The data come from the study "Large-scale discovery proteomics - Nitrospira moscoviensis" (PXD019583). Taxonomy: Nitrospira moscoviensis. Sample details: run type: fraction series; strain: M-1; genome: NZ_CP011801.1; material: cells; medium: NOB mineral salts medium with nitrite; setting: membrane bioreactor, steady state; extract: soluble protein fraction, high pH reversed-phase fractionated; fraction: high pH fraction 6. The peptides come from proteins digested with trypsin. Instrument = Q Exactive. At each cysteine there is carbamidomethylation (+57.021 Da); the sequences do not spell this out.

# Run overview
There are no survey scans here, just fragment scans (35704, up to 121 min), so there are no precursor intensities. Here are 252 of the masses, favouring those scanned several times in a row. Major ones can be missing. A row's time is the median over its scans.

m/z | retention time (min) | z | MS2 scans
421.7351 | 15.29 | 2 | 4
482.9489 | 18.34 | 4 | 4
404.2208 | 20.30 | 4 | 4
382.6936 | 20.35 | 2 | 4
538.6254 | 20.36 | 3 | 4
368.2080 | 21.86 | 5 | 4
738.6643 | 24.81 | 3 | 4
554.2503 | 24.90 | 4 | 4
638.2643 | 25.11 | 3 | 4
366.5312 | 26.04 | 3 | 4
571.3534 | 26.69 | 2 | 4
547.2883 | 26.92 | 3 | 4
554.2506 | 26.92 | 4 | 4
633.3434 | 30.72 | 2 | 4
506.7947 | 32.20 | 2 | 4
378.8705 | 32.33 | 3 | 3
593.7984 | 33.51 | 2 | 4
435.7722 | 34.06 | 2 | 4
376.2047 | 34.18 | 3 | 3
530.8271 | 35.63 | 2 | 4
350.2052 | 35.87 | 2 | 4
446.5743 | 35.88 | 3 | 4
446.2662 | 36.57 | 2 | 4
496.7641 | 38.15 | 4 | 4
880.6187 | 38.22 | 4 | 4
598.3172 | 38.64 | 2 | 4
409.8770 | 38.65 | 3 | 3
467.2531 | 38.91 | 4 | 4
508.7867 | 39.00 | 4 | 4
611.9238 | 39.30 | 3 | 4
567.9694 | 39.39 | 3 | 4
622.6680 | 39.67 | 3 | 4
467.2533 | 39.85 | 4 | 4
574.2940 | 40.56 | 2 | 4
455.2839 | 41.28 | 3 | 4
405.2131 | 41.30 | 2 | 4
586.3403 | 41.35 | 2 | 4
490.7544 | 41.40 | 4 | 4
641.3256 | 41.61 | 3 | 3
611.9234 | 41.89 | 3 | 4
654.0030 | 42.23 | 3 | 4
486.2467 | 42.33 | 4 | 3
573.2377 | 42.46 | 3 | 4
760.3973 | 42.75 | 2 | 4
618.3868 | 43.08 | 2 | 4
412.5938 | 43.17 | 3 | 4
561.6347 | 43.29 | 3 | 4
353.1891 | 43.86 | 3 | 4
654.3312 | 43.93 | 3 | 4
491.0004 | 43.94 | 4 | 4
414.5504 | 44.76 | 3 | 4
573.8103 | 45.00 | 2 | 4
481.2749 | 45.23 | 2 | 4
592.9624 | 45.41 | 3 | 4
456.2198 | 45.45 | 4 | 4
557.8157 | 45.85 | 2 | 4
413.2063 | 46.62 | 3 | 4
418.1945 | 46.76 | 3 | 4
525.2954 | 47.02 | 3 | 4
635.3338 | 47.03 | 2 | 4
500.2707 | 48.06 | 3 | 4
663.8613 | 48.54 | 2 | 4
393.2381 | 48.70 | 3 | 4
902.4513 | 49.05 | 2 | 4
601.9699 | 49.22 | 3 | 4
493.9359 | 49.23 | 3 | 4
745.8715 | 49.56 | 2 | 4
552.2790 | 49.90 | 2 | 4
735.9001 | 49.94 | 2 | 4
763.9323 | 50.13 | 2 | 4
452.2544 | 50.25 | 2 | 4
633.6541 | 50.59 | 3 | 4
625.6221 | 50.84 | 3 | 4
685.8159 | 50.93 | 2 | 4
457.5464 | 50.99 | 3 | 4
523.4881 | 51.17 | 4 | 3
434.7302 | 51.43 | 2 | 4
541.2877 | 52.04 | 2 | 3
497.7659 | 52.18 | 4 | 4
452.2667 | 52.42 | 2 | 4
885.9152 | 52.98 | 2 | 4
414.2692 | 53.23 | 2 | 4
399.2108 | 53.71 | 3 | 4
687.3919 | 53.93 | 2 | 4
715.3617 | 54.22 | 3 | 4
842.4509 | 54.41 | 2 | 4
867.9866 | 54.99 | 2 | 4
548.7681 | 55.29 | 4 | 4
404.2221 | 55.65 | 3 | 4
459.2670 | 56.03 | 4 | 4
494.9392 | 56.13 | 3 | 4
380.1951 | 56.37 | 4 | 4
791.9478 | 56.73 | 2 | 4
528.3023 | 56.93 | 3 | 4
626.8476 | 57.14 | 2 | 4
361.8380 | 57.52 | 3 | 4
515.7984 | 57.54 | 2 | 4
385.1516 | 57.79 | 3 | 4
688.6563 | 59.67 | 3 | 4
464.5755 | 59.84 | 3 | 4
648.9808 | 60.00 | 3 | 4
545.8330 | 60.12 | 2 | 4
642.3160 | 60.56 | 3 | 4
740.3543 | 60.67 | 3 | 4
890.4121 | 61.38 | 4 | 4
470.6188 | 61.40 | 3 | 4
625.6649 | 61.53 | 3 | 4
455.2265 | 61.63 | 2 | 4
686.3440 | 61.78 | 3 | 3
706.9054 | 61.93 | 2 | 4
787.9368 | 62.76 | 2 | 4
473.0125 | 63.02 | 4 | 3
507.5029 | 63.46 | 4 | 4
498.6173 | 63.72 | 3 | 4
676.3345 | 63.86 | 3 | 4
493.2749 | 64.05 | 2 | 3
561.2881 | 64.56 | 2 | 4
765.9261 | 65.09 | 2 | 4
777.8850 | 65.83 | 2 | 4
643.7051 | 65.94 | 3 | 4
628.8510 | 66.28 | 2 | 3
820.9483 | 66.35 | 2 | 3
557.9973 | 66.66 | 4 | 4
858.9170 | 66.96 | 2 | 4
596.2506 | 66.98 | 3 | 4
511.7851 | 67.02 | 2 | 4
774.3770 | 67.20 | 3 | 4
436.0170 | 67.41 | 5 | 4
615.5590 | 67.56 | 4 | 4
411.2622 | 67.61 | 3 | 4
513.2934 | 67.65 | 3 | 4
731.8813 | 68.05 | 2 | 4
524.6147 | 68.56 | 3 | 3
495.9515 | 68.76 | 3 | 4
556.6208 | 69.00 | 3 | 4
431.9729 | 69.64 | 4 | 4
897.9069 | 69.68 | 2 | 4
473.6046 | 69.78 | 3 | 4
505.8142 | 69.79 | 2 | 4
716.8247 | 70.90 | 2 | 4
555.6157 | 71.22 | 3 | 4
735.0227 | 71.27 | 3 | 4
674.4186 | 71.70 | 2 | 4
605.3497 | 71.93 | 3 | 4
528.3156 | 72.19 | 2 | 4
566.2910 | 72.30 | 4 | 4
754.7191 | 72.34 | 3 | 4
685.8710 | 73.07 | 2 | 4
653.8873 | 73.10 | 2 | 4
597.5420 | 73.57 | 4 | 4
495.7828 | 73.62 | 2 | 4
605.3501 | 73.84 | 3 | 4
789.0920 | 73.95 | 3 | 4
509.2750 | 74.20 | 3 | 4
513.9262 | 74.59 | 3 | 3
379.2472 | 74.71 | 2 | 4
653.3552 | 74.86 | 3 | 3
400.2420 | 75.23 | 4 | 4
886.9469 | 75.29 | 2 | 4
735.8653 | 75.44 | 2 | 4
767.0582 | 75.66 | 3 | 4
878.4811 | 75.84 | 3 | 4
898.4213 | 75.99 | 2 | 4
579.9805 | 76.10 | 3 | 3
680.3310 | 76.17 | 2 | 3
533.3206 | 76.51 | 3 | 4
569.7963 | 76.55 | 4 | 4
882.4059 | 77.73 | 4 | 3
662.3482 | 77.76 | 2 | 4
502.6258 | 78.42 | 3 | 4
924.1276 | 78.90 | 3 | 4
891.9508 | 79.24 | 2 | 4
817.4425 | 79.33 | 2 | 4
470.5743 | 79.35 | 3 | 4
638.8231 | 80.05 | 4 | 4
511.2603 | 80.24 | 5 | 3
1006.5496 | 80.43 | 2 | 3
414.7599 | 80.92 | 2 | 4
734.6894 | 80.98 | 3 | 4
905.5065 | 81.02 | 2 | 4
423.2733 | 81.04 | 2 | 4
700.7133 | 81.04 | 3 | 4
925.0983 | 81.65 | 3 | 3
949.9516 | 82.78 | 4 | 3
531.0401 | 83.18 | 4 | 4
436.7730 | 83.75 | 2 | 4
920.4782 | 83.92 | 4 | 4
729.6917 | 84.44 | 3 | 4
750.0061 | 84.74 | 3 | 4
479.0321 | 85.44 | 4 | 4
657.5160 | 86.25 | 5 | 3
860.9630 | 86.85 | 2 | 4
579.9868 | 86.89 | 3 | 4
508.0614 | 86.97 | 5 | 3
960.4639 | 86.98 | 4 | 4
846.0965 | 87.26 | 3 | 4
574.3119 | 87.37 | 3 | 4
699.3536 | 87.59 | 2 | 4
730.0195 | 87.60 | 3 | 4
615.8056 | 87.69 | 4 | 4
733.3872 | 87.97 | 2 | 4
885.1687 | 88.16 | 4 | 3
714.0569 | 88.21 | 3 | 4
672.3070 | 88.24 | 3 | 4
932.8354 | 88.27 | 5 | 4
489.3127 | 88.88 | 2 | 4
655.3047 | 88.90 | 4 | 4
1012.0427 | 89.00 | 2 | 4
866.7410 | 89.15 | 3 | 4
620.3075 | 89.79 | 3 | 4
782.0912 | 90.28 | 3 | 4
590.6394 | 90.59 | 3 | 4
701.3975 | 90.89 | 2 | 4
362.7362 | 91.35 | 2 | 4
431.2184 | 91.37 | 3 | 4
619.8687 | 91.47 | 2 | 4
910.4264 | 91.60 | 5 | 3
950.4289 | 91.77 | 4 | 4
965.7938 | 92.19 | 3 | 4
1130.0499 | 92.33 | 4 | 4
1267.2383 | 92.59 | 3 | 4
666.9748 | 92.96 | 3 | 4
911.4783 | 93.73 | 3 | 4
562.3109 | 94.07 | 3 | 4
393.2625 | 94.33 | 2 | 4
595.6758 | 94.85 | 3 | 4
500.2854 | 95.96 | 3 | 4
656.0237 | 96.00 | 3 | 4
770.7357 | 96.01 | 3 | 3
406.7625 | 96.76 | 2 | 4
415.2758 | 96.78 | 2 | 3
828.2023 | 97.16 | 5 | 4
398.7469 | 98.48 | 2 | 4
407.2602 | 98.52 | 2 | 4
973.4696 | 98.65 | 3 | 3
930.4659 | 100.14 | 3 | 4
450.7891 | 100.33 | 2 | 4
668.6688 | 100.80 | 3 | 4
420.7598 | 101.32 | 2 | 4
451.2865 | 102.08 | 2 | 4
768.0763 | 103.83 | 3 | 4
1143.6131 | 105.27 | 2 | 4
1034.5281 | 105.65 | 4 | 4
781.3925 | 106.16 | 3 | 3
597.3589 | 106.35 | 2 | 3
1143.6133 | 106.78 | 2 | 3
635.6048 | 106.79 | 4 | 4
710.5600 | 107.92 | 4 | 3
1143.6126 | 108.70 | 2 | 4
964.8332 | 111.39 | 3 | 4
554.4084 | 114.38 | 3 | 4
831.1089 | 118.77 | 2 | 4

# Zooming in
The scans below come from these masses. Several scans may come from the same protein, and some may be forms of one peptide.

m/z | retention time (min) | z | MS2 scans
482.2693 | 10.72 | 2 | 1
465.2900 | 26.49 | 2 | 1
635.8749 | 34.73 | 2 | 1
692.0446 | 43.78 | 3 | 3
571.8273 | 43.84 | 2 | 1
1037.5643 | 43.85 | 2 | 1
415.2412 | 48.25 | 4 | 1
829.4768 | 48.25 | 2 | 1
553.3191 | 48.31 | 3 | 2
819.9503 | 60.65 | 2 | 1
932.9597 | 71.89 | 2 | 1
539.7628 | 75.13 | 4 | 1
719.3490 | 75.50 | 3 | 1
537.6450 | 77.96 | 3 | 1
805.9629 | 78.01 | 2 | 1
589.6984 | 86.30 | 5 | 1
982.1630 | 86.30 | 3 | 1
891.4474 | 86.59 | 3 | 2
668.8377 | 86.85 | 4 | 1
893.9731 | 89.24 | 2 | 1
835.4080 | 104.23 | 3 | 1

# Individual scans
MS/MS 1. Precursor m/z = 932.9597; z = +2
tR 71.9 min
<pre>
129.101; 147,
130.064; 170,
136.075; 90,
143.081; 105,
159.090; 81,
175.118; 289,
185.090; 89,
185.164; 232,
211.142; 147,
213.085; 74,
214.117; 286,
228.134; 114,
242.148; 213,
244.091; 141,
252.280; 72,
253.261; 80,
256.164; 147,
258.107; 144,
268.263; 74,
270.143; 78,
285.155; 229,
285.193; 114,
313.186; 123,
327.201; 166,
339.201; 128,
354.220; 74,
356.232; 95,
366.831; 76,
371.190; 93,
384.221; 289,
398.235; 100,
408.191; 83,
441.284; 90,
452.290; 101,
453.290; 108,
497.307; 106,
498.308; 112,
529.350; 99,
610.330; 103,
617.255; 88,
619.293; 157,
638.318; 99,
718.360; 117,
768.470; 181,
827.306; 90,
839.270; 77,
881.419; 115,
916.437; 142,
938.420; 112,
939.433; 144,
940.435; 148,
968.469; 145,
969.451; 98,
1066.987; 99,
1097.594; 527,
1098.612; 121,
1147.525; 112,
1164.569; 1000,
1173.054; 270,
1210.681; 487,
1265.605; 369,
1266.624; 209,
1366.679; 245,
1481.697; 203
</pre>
Labelled peaks: 136.075 -> Imm-Y, 143.081 -> b(2), 159.090 -> Imm-W, 175.118 -> y(1), 256.164 -> b(3), 313.186 -> internal ALQ, 384.221 -> b(4), 619.293 -> y(5), 718.360 -> y(6), 881.419 -> y(7), 968.469 -> y(8), 1164.569 -> y(10), 1265.605 -> y(11), 1366.679 -> y(12), 1481.697 -> y(13)
Potential peptides:
* AALQDTTPVSYVGSWNR [secure, 99%]

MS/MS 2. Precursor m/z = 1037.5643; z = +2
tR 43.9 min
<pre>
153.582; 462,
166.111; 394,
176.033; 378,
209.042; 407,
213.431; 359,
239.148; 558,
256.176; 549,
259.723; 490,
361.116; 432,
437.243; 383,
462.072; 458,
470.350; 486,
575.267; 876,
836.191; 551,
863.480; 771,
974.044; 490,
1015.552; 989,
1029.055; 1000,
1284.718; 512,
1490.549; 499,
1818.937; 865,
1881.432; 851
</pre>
Labelled peaks: 239.148 -> b(2)-17, 256.176 -> b(2), 575.267 -> y(5), 863.480 -> b(16)^2+, 1029.055 -> p-17^2+, 1284.718 -> b(12)-17, 1818.937 -> y(17)
Potential peptides:
* VRPIRPPSTTPVPTPETTQ [uncertain, 60%]
* something else [uncertain, 40%]

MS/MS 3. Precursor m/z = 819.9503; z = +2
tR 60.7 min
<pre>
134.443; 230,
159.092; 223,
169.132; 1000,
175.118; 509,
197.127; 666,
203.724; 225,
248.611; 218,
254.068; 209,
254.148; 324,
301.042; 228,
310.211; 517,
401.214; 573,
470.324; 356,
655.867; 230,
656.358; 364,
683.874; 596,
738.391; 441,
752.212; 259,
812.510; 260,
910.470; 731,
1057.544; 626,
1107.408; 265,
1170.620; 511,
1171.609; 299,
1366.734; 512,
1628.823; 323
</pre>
Labelled peaks: 169.132 -> internal VP-28, 175.118 -> y(1), 197.127 -> internal VP, 254.148 -> b(3)-18, 310.211 -> internal PVL, 401.214 -> y(3), 683.874 -> y(12)^2+, 738.391 -> y(6), 910.470 -> y(8), 1057.544 -> y(9), 1170.620 -> y(10), 1366.734 -> y(12)
Potential peptides:
* ATVPVLFTAHSLPER as its M+1 isotope [secure, 99%]

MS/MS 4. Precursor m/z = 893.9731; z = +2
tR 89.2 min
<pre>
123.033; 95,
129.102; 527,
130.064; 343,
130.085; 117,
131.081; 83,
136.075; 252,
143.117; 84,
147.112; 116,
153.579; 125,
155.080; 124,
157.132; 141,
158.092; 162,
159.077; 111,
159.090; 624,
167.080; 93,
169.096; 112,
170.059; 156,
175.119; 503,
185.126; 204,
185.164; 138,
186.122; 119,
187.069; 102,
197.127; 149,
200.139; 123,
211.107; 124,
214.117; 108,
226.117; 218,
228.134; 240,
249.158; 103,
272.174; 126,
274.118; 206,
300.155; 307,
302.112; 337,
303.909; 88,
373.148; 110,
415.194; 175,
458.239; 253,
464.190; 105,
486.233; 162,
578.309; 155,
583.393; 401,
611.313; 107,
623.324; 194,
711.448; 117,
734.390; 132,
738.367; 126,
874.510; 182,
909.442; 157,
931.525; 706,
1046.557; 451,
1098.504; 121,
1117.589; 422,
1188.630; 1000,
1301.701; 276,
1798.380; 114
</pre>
Labelled peaks: 136.075 -> Imm-Y, 157.132 -> a(2), 158.092 -> y(1)-17, 159.077 -> internal AD-28, 159.090 -> Imm-W, 175.119 -> y(1), 185.126 -> b(2), 187.069 -> internal AD, 197.127 -> internal PV, 226.117 -> internal QP, 274.118 -> internal DW-28, 300.155 -> b(3), 302.112 -> internal DW, 373.148 -> internal ADW, 415.194 -> internal DWL, 458.239 -> a(4), 486.233 -> b(4), 583.393 -> y(5), 711.448 -> y(6), 874.510 -> y(7), 931.525 -> y(8), 1046.557 -> y(9), 1117.589 -> y(10), 1188.630 -> y(11), 1301.701 -> y(12)
Potential peptides:
* LADWLAADGYQPVLVR [secure, 99%]

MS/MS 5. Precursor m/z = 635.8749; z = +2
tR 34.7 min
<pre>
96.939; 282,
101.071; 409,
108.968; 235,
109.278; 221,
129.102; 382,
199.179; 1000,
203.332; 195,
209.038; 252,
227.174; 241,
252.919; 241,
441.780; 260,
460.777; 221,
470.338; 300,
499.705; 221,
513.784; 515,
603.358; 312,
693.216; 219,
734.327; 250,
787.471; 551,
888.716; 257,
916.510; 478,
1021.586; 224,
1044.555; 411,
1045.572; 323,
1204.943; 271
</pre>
Labelled peaks: 101.071 -> Imm-Q, 129.102 -> y(1)-18, 199.179 -> a(2), 227.174 -> b(2), 513.784 -> y(9)-18^2+, 603.358 -> y(5), 787.471 -> y(7), 916.510 -> y(8)
Potential peptides:
* IIQEALSNVRK [probable, 90%]

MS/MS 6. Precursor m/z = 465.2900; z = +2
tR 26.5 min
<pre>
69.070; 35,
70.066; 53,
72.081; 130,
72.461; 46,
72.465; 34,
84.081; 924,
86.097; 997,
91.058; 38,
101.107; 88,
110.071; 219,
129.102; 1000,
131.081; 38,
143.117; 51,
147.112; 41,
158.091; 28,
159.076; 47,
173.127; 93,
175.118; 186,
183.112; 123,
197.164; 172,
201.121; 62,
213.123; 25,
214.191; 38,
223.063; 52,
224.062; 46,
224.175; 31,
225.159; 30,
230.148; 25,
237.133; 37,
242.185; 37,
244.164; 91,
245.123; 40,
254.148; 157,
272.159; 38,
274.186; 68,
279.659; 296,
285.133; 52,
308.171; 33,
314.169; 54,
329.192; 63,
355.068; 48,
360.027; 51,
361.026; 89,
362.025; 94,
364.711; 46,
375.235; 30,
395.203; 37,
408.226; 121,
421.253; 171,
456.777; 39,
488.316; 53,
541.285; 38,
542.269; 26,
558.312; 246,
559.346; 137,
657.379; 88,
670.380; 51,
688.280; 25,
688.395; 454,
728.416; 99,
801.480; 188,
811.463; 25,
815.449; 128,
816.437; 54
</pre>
Labelled peaks: 84.081 -> Imm-K-17, 86.097 -> Imm-L/I, 101.107 -> a(1), 158.091 -> y(1)-17, 175.118 -> y(1), 213.123 -> b(4)-17^2+, 214.191 -> a(2), 224.175 -> b(2)-18, 225.159 -> b(2)-17, 242.185 -> b(2), 245.123 -> y(2)-17, 314.169 -> internal IEA, 375.235 -> y(3), 456.777 -> p-17^2+, 488.316 -> y(4), 670.380 -> y(6)-18, 688.395 -> y(6), 801.480 -> y(7)
Potential peptides:
* KIEALLSR [secure, 99%]
Probably co-isolated: ISAVHFVR, 2+, precursor 464.77. Ions: 201.121 -> b(2), 272.159 -> b(3), 274.186 -> y(2), 421.253 -> y(3), 558.312 -> y(4), 657.379 -> y(5), 728.416 -> y(6), 815.449 -> y(7)

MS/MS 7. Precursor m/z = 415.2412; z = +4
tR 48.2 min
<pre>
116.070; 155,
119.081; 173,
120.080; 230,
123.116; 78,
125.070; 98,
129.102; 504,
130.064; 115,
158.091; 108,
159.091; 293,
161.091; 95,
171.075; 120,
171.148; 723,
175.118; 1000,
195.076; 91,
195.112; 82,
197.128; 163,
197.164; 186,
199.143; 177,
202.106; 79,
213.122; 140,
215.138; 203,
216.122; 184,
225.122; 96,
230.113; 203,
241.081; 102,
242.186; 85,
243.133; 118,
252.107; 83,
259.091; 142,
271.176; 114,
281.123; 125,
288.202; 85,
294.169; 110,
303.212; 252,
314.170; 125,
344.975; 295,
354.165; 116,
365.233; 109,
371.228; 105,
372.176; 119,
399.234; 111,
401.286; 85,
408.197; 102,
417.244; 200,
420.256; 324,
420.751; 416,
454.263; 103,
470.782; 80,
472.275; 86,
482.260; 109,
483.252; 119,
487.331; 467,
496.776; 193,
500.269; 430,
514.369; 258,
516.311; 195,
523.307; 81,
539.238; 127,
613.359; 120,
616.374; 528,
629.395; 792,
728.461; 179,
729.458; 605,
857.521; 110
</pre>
Labelled peaks: 158.091 -> y(1)-17, 175.118 -> y(1), 242.186 -> b(2), 303.212 -> y(2), 354.165 -> internal IEE-18, 365.233 -> y(6)^2+, 371.228 -> b(3), 372.176 -> internal IEE, 420.256 -> y(7)-18^2+, 420.751 -> y(7)-17^2+, 470.782 -> y(8)-18^2+, 472.275 -> a(4), 482.260 -> b(4)-18, 487.331 -> y(4), 500.269 -> b(4), 523.307 -> y(9)^2+, 613.359 -> b(5), 616.374 -> y(5), 729.458 -> y(6), 857.521 -> y(7)
Potential peptides:
* KIEELSTQLEALKR [secure, 99%]
Probably co-isolated: VVDLILR, 2+, precursor 414.27. Ions: 199.143 -> b(2), 288.202 -> y(2), 314.170 -> b(3), 401.286 -> y(3), 514.369 -> y(4), 629.395 -> y(5), 728.461 -> y(6)

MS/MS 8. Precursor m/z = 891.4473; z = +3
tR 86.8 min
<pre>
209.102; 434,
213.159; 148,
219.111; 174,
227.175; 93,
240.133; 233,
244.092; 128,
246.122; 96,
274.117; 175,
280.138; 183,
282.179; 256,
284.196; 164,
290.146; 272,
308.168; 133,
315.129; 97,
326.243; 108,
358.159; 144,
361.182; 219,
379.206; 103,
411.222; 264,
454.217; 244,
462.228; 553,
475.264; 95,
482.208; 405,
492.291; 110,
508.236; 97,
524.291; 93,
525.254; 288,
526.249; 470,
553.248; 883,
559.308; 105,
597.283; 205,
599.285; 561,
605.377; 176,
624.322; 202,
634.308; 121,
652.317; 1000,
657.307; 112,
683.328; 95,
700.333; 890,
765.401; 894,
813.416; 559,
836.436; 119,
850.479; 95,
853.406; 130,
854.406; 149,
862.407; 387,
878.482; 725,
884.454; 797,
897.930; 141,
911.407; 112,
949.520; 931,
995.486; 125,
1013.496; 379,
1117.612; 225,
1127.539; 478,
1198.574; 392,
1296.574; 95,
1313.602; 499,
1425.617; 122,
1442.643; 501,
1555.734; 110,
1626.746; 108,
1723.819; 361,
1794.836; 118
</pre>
Labelled peaks: 209.102 -> internal AH, 213.159 -> internal VL, 227.175 -> internal LI, 240.133 -> internal APA, 244.092 -> internal NE, 246.122 -> a(2), 274.117 -> b(2), 280.138 -> internal AHA, 282.179 -> internal IAP, 284.196 -> internal AVL, 290.146 -> y(2), 308.168 -> internal HAV, 315.129 -> internal ANE, 326.243 -> internal VLI, 358.159 -> internal LED, 361.182 -> y(3), 379.206 -> internal AHAV, 411.222 -> internal PALE, 454.217 -> a(4), 462.228 -> y(4), 475.264 -> b(9)^2+, 482.208 -> b(4), 525.254 -> a(5), 526.249 -> internal PALED, 553.248 -> b(5), 559.308 -> b(11)^2+, 597.283 -> internal PALEDA, 599.285 -> y(5), 624.322 -> a(6), 634.308 -> b(6)-18, 652.317 -> b(6), 657.307 -> y(12)^2+, 700.333 -> y(6), 765.401 -> b(7), 813.416 -> y(7), 853.406 -> y(16)-18^2+, 862.407 -> y(16)^2+, 878.482 -> b(8), 884.454 -> y(8), 897.930 -> y(17)^2+, 949.520 -> b(9), 995.486 -> y(9)-18, 1013.496 -> y(9), 1117.612 -> b(11), 1127.539 -> y(10), 1198.574 -> y(11), 1296.574 -> y(12)-17, 1313.602 -> y(12), 1425.617 -> y(13)-17, 1442.643 -> y(13), 1555.734 -> y(14), 1723.819 -> y(16)
Potential peptides:
* SWAHAVLIAPALEDANEALTHTADR [secure, 99%]

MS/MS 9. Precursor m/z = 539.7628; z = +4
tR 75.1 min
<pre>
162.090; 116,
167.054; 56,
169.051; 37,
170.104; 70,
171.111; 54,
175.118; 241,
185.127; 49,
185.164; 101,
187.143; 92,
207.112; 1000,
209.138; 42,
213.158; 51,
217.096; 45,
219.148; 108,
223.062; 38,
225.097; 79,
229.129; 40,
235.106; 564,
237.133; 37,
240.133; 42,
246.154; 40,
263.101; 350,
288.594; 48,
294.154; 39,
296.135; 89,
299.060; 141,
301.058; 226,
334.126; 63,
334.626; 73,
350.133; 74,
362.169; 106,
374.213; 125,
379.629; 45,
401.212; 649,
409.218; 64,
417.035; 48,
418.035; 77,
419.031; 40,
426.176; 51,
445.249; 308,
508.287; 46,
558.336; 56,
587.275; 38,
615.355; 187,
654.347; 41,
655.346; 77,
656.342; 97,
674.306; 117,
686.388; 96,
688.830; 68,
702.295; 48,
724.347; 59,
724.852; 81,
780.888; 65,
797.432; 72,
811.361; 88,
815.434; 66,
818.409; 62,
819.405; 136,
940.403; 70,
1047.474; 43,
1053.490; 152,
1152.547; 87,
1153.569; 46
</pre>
Labelled peaks: 175.118 -> y(1), 185.127 -> internal IA, 185.164 -> internal VI-28, 207.112 -> a(2), 209.138 -> internal HV-28, 213.158 -> internal VI, 217.096 -> b(2)-18, 225.097 -> internal SH, 235.106 -> b(2), 237.133 -> internal HV, 263.101 -> internal FD, 296.135 -> internal ASH, 350.133 -> b(3), 362.169 -> internal DFV, 401.212 -> y(3), 409.218 -> internal IASH, 587.275 -> y(5), 674.306 -> y(6), 688.830 -> y(12)^2+, 724.347 -> y(13)^2+, 724.852 -> y(13)^2+ isotope, 780.888 -> y(14)^2+, 811.361 -> y(7), 940.403 -> y(8), 1053.490 -> y(9)
Potential peptides:
* SFDFVIASHVLEHSADPER [secure, 99%]

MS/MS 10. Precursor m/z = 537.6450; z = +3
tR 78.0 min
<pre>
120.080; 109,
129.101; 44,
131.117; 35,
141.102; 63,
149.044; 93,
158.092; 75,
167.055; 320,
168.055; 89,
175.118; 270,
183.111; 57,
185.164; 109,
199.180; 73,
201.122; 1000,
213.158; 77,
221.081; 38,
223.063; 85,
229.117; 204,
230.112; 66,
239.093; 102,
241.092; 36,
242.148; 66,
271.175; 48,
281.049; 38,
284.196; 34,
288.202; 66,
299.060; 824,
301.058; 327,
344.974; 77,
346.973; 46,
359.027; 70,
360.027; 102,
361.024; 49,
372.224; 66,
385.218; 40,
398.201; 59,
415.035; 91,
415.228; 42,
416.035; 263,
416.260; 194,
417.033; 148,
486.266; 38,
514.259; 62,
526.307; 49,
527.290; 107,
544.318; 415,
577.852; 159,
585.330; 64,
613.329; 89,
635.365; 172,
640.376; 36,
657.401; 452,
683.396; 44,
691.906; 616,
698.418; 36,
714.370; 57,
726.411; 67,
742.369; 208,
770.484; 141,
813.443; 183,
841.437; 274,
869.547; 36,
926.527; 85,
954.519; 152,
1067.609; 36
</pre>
Labelled peaks: 158.092 -> y(1)-17, 175.118 -> y(1), 185.164 -> internal VI-28, 201.122 -> a(2), 213.158 -> internal VI, 229.117 -> b(2), 242.148 -> internal LQ, 271.175 -> y(2)-17, 288.202 -> y(2), 385.218 -> internal LDR, 416.260 -> y(3), 514.259 -> internal LDRE, 526.307 -> y(4)-18, 527.290 -> y(4)-17, 544.318 -> y(4), 577.852 -> y(9)^2+, 585.330 -> a(5), 613.329 -> b(5), 635.365 -> y(10)^2+, 640.376 -> y(5)-17, 657.401 -> y(5), 683.396 -> y(11)-17^2+, 691.906 -> y(11)^2+, 714.370 -> a(6), 742.369 -> b(6), 770.484 -> y(6), 813.443 -> a(7), 841.437 -> b(7), 869.547 -> y(7), 926.527 -> a(8), 954.519 -> b(8), 1067.609 -> b(9)
Potential peptides:
* DLLDREVILQQLR [secure, 99%]

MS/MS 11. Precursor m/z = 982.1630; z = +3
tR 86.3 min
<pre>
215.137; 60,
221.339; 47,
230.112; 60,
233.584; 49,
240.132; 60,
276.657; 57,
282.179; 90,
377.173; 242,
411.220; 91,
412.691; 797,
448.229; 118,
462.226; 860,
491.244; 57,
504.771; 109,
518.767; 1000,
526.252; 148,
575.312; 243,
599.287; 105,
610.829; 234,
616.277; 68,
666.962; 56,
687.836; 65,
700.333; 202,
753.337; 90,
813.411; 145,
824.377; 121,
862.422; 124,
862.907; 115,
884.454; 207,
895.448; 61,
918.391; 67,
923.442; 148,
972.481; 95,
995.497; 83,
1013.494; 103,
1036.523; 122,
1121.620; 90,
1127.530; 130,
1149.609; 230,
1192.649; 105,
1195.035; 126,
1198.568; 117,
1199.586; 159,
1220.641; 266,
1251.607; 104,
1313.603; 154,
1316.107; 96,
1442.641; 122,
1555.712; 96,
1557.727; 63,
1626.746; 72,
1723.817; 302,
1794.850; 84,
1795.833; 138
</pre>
Labelled peaks: 215.137 -> internal LT, 240.132 -> internal APA, 282.179 -> internal IAP, 377.173 -> b(6)^2+, 411.220 -> internal PALE, 412.691 -> b(7)^2+, 462.226 -> y(4), 518.767 -> b(9)^2+, 575.312 -> b(10)^2+, 599.287 -> y(5), 610.829 -> b(11)^2+, 616.277 -> b(5), 700.333 -> y(6), 753.337 -> b(6), 813.411 -> y(7), 824.377 -> b(7), 862.422 -> y(16)^2+, 884.454 -> y(8), 895.448 -> a(8), 923.442 -> b(8), 995.497 -> y(9)-18, 1013.494 -> y(9), 1036.523 -> b(9), 1121.620 -> a(10), 1127.530 -> y(10), 1149.609 -> b(10), 1192.649 -> a(11), 1198.568 -> y(11), 1220.641 -> b(11), 1313.603 -> y(12), 1442.641 -> y(13), 1555.712 -> y(14), 1626.746 -> y(15), 1723.817 -> y(16), 1794.850 -> y(17)
Potential peptides:
* DRSWAHAVLIAPALEDANEALTHTADR as its M+1 isotope [secure, 99%]

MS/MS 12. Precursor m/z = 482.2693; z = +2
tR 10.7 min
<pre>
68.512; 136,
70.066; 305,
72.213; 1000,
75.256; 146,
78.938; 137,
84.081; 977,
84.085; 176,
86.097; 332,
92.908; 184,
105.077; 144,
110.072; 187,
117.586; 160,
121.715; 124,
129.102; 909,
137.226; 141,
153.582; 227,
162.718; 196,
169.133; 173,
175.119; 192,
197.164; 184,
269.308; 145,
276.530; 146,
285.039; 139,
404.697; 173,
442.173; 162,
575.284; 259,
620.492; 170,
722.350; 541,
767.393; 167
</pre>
Labelled peaks: 84.081 -> Imm-K-17, 86.097 -> Imm-L/I, 175.119 -> y(1), 575.284 -> y(5), 722.350 -> y(6)
Potential peptides:
* KLFSQNAR [probable, 90%]

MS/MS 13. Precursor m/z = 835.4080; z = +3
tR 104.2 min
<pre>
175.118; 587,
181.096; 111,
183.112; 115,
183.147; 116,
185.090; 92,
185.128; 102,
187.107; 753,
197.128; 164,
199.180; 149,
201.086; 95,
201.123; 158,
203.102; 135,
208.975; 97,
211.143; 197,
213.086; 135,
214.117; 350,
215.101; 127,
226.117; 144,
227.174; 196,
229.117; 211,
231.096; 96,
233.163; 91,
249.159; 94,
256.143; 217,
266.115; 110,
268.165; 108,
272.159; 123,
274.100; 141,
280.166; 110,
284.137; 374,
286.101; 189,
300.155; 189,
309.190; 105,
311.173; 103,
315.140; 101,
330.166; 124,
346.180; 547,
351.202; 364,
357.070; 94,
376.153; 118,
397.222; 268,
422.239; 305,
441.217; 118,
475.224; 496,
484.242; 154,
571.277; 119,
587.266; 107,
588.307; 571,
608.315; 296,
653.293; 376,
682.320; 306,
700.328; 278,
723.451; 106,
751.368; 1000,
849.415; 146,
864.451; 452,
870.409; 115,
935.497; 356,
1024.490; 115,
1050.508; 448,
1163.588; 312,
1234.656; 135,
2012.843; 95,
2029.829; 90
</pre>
Labelled peaks: 175.118 -> y(1), 183.112 -> internal TV-18, 185.128 -> internal AL, 201.123 -> internal TV, 229.117 -> internal VE, 256.143 -> internal PW-28, 268.165 -> internal LGP, 272.159 -> internal SAL, 284.137 -> internal PW, 286.101 -> b(3)-18, 300.155 -> internal ALD, 330.166 -> internal TVE, 346.180 -> y(3), 397.222 -> internal PWL, 475.224 -> y(4), 571.277 -> y(5)-17, 588.307 -> y(5), 682.320 -> b(6)-18, 700.328 -> b(6), 751.368 -> y(6), 864.451 -> y(7), 935.497 -> y(8), 1050.508 -> y(9), 1163.588 -> y(10), 1234.656 -> y(11)
Potential peptides:
* SSEPWLGPTVESALDALYLEGNR [secure, 99%]

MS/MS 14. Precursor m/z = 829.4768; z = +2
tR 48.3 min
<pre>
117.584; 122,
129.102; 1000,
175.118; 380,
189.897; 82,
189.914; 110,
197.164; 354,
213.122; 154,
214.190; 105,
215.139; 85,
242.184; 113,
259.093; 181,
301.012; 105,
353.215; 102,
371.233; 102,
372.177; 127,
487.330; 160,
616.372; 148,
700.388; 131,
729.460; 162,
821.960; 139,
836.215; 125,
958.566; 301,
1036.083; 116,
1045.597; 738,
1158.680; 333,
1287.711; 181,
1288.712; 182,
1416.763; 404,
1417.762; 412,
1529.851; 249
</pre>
The same neutral mass as scan 7, in a different charge state and at about the same time. The peaks in common include that scan's b(2), b(3), y(1), y(4), y(5) and y(6).
Labelled peaks: 175.118 -> y(1), 214.190 -> a(2), 242.184 -> b(2), 259.093 -> internal EE, 353.215 -> b(3)-18, 371.233 -> b(3), 372.177 -> internal IEE, 487.330 -> y(4), 616.372 -> y(5), 700.388 -> b(6), 729.460 -> y(6), 958.566 -> y(8), 1045.597 -> y(9), 1158.680 -> y(10), 1287.711 -> y(11), 1288.712 -> y(11) isotope, 1416.763 -> y(12), 1417.762 -> y(12) isotope, 1529.851 -> y(13)
Potential peptides:
* KIEELSTQLEALKR [secure, 99%]

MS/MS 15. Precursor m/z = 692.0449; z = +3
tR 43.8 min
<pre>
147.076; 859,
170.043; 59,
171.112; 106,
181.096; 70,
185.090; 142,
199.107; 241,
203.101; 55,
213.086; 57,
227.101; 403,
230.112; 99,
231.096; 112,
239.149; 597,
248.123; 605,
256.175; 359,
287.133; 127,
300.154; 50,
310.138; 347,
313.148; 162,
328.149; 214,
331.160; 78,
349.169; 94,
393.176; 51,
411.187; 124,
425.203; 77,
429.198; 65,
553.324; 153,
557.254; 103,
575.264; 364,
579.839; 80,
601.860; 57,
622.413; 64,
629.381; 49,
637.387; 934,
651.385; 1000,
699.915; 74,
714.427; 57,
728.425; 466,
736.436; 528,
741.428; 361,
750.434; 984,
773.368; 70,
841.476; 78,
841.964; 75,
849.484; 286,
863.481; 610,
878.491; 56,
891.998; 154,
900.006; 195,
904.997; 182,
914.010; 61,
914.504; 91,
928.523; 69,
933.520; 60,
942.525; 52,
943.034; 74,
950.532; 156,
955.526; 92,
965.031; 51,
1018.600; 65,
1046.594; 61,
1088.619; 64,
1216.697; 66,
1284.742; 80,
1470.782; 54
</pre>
Labelled peaks: 147.076 -> y(1), 171.112 -> internal TP-28, 181.096 -> internal TP-18, 185.090 -> internal PS, 199.107 -> internal TP, 203.101 -> internal TT, 227.101 -> internal PE, 230.112 -> y(2)-18, 231.096 -> y(2)-17, 239.149 -> b(2)-17, 248.123 -> y(2), 256.175 -> b(2), 300.154 -> internal TTP, 310.138 -> internal TPE-18, 328.149 -> internal TPE, 331.160 -> y(3)-18, 349.169 -> y(3), 425.203 -> internal PTPE, 429.198 -> internal TPET, 553.324 -> b(10)^2+, 557.254 -> y(5)-18, 575.264 -> y(5), 622.413 -> b(5), 651.385 -> b(12)^2+, 699.915 -> b(13)^2+, 741.428 -> b(14)-18^2+, 750.434 -> b(14)^2+, 773.368 -> y(7), 863.481 -> b(16)^2+, 904.997 -> b(17)-18^2+, 914.010 -> b(17)^2+, 914.504 -> b(17)^2+ isotope, 955.526 -> b(18)-18^2+, 1088.619 -> b(10)-17, 1284.742 -> b(12)-17
Potential peptides:
* VRPIRPPSTTPVPTPETTQ [secure, 99%]

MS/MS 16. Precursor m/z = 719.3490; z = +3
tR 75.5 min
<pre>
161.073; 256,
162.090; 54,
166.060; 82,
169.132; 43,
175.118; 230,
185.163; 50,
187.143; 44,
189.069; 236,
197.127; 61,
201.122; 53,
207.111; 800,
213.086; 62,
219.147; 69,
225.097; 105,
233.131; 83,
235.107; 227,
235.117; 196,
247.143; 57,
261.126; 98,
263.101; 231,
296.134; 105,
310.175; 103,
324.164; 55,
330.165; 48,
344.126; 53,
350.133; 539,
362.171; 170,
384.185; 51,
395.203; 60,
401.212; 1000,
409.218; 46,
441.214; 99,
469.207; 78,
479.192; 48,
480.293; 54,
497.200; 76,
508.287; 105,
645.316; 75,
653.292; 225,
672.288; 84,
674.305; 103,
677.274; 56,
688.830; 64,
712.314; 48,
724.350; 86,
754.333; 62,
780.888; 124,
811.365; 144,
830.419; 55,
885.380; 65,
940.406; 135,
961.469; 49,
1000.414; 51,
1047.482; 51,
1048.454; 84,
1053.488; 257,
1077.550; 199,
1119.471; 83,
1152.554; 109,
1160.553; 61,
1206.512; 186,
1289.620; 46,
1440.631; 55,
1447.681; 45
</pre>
Same neutral mass as scan 9, at another charge and at about the same time. The peaks in common include that scan's y(3), y(6), y(7), y(8), y(9), y(12)^2+, y(13)^2+ and y(14)^2+.
Labelled peaks: 175.118 -> y(1), 207.111 -> a(2), 213.086 -> internal DP, 219.147 -> internal FV-28, 225.097 -> internal SH, 235.107 -> b(2), 247.143 -> internal FV, 263.101 -> internal FD, 296.134 -> internal ASH, 324.164 -> internal SHV, 350.133 -> b(3), 362.171 -> internal DFV, 384.185 -> y(3)-17, 395.203 -> internal ASHV, 401.212 -> y(3), 409.218 -> internal IASH, 469.207 -> a(4), 479.192 -> b(4)-18, 497.200 -> b(4), 645.316 -> y(11)^2+, 674.305 -> y(6), 688.830 -> y(12)^2+, 724.350 -> y(13)^2+, 780.888 -> y(14)^2+, 811.365 -> y(7), 830.419 -> y(15)^2+, 940.406 -> y(8), 961.469 -> y(17)^2+, 1053.488 -> y(9), 1152.554 -> y(10), 1289.620 -> y(11), 1447.681 -> y(13)
Potential peptides:
* SFDFVIASHVLEHSADPER [secure, 99%]
Probably co-isolated: GMLSTLDPHSAYMTPDMYK, 3+, precursor 719.99. Ions: 189.069 -> b(2), 310.175 -> y(2), 441.214 -> y(3), 653.292 -> y(5), 885.380 -> y(7), 1206.512 -> y(10)

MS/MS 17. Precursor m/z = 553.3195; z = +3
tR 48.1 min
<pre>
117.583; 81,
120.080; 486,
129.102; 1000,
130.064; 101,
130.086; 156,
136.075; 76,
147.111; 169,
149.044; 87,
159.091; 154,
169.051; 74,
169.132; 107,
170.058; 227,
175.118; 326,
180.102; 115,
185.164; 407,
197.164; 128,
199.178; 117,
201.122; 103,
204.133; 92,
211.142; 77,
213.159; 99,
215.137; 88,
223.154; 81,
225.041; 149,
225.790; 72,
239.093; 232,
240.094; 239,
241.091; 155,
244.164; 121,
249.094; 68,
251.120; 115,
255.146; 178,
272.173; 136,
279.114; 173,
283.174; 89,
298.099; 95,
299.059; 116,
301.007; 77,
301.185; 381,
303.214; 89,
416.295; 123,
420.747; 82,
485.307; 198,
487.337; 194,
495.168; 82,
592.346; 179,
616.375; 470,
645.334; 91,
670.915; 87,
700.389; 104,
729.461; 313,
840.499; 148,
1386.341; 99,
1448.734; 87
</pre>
The same neutral mass as scan 7, at another charge and at about the same time. Recurring here: that scan's y(1), y(2), y(4), y(5) and y(6).
Labelled peaks: 175.118 -> y(1), 303.214 -> y(2), 416.295 -> y(3), 420.747 -> y(7)-17^2+, 487.337 -> y(4), 616.375 -> y(5), 700.389 -> b(6), 729.461 -> y(6), 840.499 -> y(7)-17
Potential peptides:
* KIEELSTQLEALKR [secure, 99%]

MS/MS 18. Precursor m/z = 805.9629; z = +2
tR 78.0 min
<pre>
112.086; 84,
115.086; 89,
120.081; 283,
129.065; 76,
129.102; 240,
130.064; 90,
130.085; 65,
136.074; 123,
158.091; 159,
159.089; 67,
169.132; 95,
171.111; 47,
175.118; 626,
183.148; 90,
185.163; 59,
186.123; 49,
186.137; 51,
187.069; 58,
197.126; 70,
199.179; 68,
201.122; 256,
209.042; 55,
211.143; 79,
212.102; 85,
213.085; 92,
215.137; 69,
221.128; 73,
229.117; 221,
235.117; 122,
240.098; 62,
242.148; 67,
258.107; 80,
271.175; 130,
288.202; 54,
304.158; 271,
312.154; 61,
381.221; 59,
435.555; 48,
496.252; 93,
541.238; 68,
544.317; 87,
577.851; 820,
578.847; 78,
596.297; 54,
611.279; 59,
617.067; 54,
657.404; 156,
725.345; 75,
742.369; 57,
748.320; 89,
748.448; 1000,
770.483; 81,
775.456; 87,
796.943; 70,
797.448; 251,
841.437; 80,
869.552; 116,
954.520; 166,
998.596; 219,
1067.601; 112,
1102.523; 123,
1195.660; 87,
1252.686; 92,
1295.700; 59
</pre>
Same neutral mass as scan 10, at another charge and at about the same time. The peaks in common include that scan's b(9), y(1), y(2), y(4), y(5), y(6), y(7) and y(9)^2+.
Labelled peaks: 112.086 -> Imm-R-17, 158.091 -> y(1)-17, 175.118 -> y(1), 201.122 -> a(2), 229.117 -> b(2), 242.148 -> internal LQ, 271.175 -> y(2)-17, 288.202 -> y(2), 544.317 -> y(4), 577.851 -> y(9)^2+, 596.297 -> b(5)-17, 657.404 -> y(5), 725.345 -> b(6)-17, 742.369 -> b(6), 748.448 -> y(12)^2+, 770.483 -> y(6), 797.448 -> p-17^2+, 841.437 -> b(7), 869.552 -> y(7), 954.520 -> b(8), 998.596 -> y(8), 1067.601 -> b(9), 1195.660 -> b(10), 1252.686 -> y(10)-17
Potential peptides:
* DLLDREVILQQLR [secure, 99%]

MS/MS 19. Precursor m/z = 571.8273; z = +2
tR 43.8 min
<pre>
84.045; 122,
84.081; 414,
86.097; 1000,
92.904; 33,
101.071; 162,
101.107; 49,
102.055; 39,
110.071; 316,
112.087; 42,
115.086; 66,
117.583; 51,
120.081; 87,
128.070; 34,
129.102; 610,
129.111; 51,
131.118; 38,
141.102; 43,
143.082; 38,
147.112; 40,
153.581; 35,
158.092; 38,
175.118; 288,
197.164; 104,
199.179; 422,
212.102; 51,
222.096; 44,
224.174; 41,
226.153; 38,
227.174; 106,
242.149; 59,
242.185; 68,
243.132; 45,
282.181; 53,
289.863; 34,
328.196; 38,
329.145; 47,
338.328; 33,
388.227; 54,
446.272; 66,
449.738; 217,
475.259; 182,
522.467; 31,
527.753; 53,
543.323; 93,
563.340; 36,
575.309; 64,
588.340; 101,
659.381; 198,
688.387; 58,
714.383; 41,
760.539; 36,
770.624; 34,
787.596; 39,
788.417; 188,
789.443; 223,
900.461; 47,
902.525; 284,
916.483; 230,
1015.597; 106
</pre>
Against scan 5, the neutral mass is about 128.10 Da lighter. Shared peaks include that scan's b(2). Moved by the same mass: scan 5's y(5) to 475.259 (y(4) here), y(7) to 659.381 (y(6) here), y(8) to 788.417 (y(7) here).
Labelled peaks: 84.045 -> Imm-E-18, 86.097 -> Imm-L/I, 101.071 -> Imm-Q, 102.055 -> Imm-E, 112.087 -> Imm-R-17, 158.092 -> y(1)-17, 175.118 -> y(1), 199.179 -> a(2), 227.174 -> b(2), 242.149 -> internal IQ, 329.145 -> internal QEA, 388.227 -> y(3), 449.738 -> y(8)-18^2+, 475.259 -> y(4), 588.340 -> y(5), 659.381 -> y(6), 788.417 -> y(7), 916.483 -> y(8)
Potential peptides:
* IIQEALSNVR [secure, 99%]
Probably co-isolated: KLLTLEGTLR, 2+, precursor 572.36. Ions: 242.185 -> b(2), 446.272 -> y(4), 575.309 -> y(5), 789.443 -> y(7), 902.525 -> y(8)

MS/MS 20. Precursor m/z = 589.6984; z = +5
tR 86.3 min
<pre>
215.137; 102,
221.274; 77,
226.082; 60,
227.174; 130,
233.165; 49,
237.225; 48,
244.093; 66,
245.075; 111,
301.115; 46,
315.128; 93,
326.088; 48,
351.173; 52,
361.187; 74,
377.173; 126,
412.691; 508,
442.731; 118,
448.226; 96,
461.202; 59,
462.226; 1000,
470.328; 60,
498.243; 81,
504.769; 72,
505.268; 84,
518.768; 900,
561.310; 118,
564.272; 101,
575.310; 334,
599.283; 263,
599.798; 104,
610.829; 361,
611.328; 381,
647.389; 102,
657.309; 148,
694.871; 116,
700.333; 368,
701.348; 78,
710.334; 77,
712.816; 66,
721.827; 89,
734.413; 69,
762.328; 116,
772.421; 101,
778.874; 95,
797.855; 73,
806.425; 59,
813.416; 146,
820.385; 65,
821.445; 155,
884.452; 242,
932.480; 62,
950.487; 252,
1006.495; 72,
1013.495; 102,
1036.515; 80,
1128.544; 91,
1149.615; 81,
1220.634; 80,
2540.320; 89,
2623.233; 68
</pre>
Labelled peaks: 215.137 -> internal LT, 226.082 -> internal NE-18, 227.174 -> internal LI, 244.093 -> internal NE, 245.075 -> internal ED, 301.115 -> internal DAN, 315.128 -> internal ANE, 361.187 -> y(3), 377.173 -> b(6)^2+, 412.691 -> b(7)^2+, 442.731 -> y(8)^2+, 462.226 -> y(4), 498.243 -> y(9)-18^2+, 518.768 -> b(9)^2+, 564.272 -> y(10)^2+, 575.310 -> b(10)^2+, 599.283 -> y(5), 599.798 -> y(11)^2+, 610.829 -> b(11)^2+, 611.328 -> b(11)^2+ isotope, 657.309 -> y(12)^2+, 694.871 -> b(13)^2+, 700.333 -> y(6), 712.816 -> y(13)-18^2+, 721.827 -> y(13)^2+, 813.416 -> y(7), 884.452 -> y(8), 1013.495 -> y(9), 1036.515 -> b(9), 1149.615 -> b(10), 1220.634 -> b(11)
Potential peptides:
* DRSWAHAVLIAPALEDANEALTHTADR as its M+1 isotope [secure, 99%]

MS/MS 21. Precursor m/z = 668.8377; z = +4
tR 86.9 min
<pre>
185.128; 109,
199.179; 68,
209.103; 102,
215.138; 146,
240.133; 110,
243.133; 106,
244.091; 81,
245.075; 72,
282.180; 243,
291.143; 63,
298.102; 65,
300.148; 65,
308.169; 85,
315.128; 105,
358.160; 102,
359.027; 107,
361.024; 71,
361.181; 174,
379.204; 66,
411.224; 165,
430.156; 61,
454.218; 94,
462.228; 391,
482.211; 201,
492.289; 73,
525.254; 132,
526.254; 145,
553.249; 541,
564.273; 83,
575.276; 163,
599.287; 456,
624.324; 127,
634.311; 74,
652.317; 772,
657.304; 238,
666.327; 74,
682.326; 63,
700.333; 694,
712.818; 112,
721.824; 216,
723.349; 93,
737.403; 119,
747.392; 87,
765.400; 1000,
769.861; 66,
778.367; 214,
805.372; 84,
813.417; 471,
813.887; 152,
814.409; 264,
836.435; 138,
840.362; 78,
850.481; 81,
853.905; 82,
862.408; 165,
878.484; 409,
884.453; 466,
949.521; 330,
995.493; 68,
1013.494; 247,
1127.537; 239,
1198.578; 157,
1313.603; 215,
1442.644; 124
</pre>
Same neutral mass as scan 8, in a different charge state and at about the same time. The peaks in common include that scan's y(8), y(9), y(10), y(11), y(12), y(12)^2+, y(13) and y(16)^2+.
Labelled peaks: 185.128 -> internal IA, 209.103 -> internal AH, 215.138 -> internal LT, 240.133 -> internal APA, 243.133 -> internal LE, 244.091 -> internal NE, 245.075 -> internal ED, 282.180 -> internal IAP, 291.143 -> y(5)-18^2+, 300.148 -> y(5)^2+, 308.169 -> internal HAV, 315.128 -> internal ANE, 358.160 -> internal LED, 361.181 -> y(3), 379.204 -> internal AHAV, 411.224 -> internal PALE, 430.156 -> internal EDAN, 454.218 -> a(4), 462.228 -> y(4), 482.211 -> b(4), 525.254 -> a(5), 553.249 -> b(5), 564.273 -> y(10)^2+, 575.276 -> y(16)^3+, 599.287 -> y(5), 624.324 -> a(6), 634.311 -> b(6)-18, 652.317 -> b(6), 657.304 -> y(12)^2+, 682.326 -> y(6)-18, 700.333 -> y(6), 712.818 -> y(13)-18^2+, 721.824 -> y(13)^2+, 737.403 -> a(7), 747.392 -> b(7)-18, 765.400 -> b(7), 769.861 -> y(14)-17^2+, 778.367 -> y(14)^2+, 805.372 -> y(15)-17^2+, 813.417 -> y(7), 813.887 -> y(15)^2+, 853.905 -> y(16)-17^2+, 862.408 -> y(16)^2+, 878.484 -> b(8), 884.453 -> y(8), 949.521 -> b(9), 995.493 -> y(9)-18, 1013.494 -> y(9), 1127.537 -> y(10), 1198.578 -> y(11), 1313.603 -> y(12), 1442.644 -> y(13)
Potential peptides:
* SWAHAVLIAPALEDANEALTHTADR [secure, 99%]

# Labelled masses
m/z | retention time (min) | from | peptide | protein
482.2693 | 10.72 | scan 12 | KLFSQNAR | Methyltransferase type 11 domain-containing protein (A0A0K2GH13)
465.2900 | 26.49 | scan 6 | KIEALLSR | Outer membrane lipoprotein BamD-like domain-containing protein (A0A0K2GDF4)
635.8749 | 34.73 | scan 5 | IIQEALSNVRK | Putative Histidine kinase with N-terminal NAD-binding region (A0A0K2G6J5)
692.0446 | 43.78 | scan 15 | VRPIRPPSTTPVPTPETTQ | Outer membrane lipoprotein BamD-like domain-containing protein (A0A0K2GDF4)
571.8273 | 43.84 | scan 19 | IIQEALSNVR | Putative Histidine kinase with N-terminal NAD-binding region (A0A0K2G6J5)
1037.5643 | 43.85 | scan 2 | VRPIRPPSTTPVPTPETTQ (uncertain) | Outer membrane lipoprotein BamD-like domain-containing protein (A0A0K2GDF4), if the peptide is right
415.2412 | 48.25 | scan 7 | KIEELSTQLEALKR | Outer membrane lipoprotein BamD-like domain-containing protein (A0A0K2GDF4)
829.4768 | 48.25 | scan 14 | KIEELSTQLEALKR | Outer membrane lipoprotein BamD-like domain-containing protein (A0A0K2GDF4)
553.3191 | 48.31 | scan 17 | KIEELSTQLEALKR | Outer membrane lipoprotein BamD-like domain-containing protein (A0A0K2GDF4)
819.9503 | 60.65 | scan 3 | ATVPVLFTAHSLPER as its M+1 isotope | hemH
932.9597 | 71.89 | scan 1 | AALQDTTPVSYVGSWNR | hemH
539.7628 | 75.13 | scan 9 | SFDFVIASHVLEHSADPER | Methyltransferase type 11 domain-containing protein (A0A0K2GH13)
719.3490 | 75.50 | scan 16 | SFDFVIASHVLEHSADPER | Methyltransferase type 11 domain-containing protein (A0A0K2GH13)
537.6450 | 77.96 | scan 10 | DLLDREVILQQLR | Outer membrane lipoprotein BamD-like domain-containing protein (A0A0K2GDF4)
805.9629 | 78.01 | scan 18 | DLLDREVILQQLR | Outer membrane lipoprotein BamD-like domain-containing protein (A0A0K2GDF4)
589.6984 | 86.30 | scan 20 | DRSWAHAVLIAPALEDANEALTHTADR as its M+1 isotope | Outer membrane lipoprotein BamD-like domain-containing protein (A0A0K2GDF4)
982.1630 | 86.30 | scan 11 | DRSWAHAVLIAPALEDANEALTHTADR as its M+1 isotope | Outer membrane lipoprotein BamD-like domain-containing protein (A0A0K2GDF4)
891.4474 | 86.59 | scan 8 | SWAHAVLIAPALEDANEALTHTADR | Outer membrane lipoprotein BamD-like domain-containing protein (A0A0K2GDF4)
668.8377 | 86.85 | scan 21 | SWAHAVLIAPALEDANEALTHTADR | Outer membrane lipoprotein BamD-like domain-containing protein (A0A0K2GDF4)
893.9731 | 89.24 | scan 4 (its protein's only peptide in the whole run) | LADWLAADGYQPVLVR | Response regulatory domain-containing protein (A0A0K2GIB5) (rests on one peptide)
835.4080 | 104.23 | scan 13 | SSEPWLGPTVESALDALYLEGNR | hemH

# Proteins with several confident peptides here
- Scans 1, 3 and 13: 3 peptides of Ferrochelatase (hemH, A0A0K2GAC0). These scans cover residues 133-149, 174-188 and 226-248 of its 314 residues.
- Scans 5 and 19: 2 peptides of Putative Histidine kinase with N-terminal NAD-binding region (NITMOv2_0123, A0A0K2G6J5). These scans cover residues 270-280 of its 369 residues.
- Scans 6, 7, 8, 10, 11, 14, 15, 17, 18, 20 and 21: 6 peptides of Outer membrane lipoprotein BamD-like domain-containing protein (NITMOv2_2231, A0A0K2GDF4). These scans cover residues 116-142, 146-158, 181-188, 214-227 and 236-254 of its 254 residues. Scan 2 may belong here too.
- Scans 9, 12 and 16: 2 peptides of Methyltransferase type 11 domain-containing protein (NITMOv2_3505, A0A0K2GH13). These scans cover residues 80-98 and 232-239 of its 291 residues.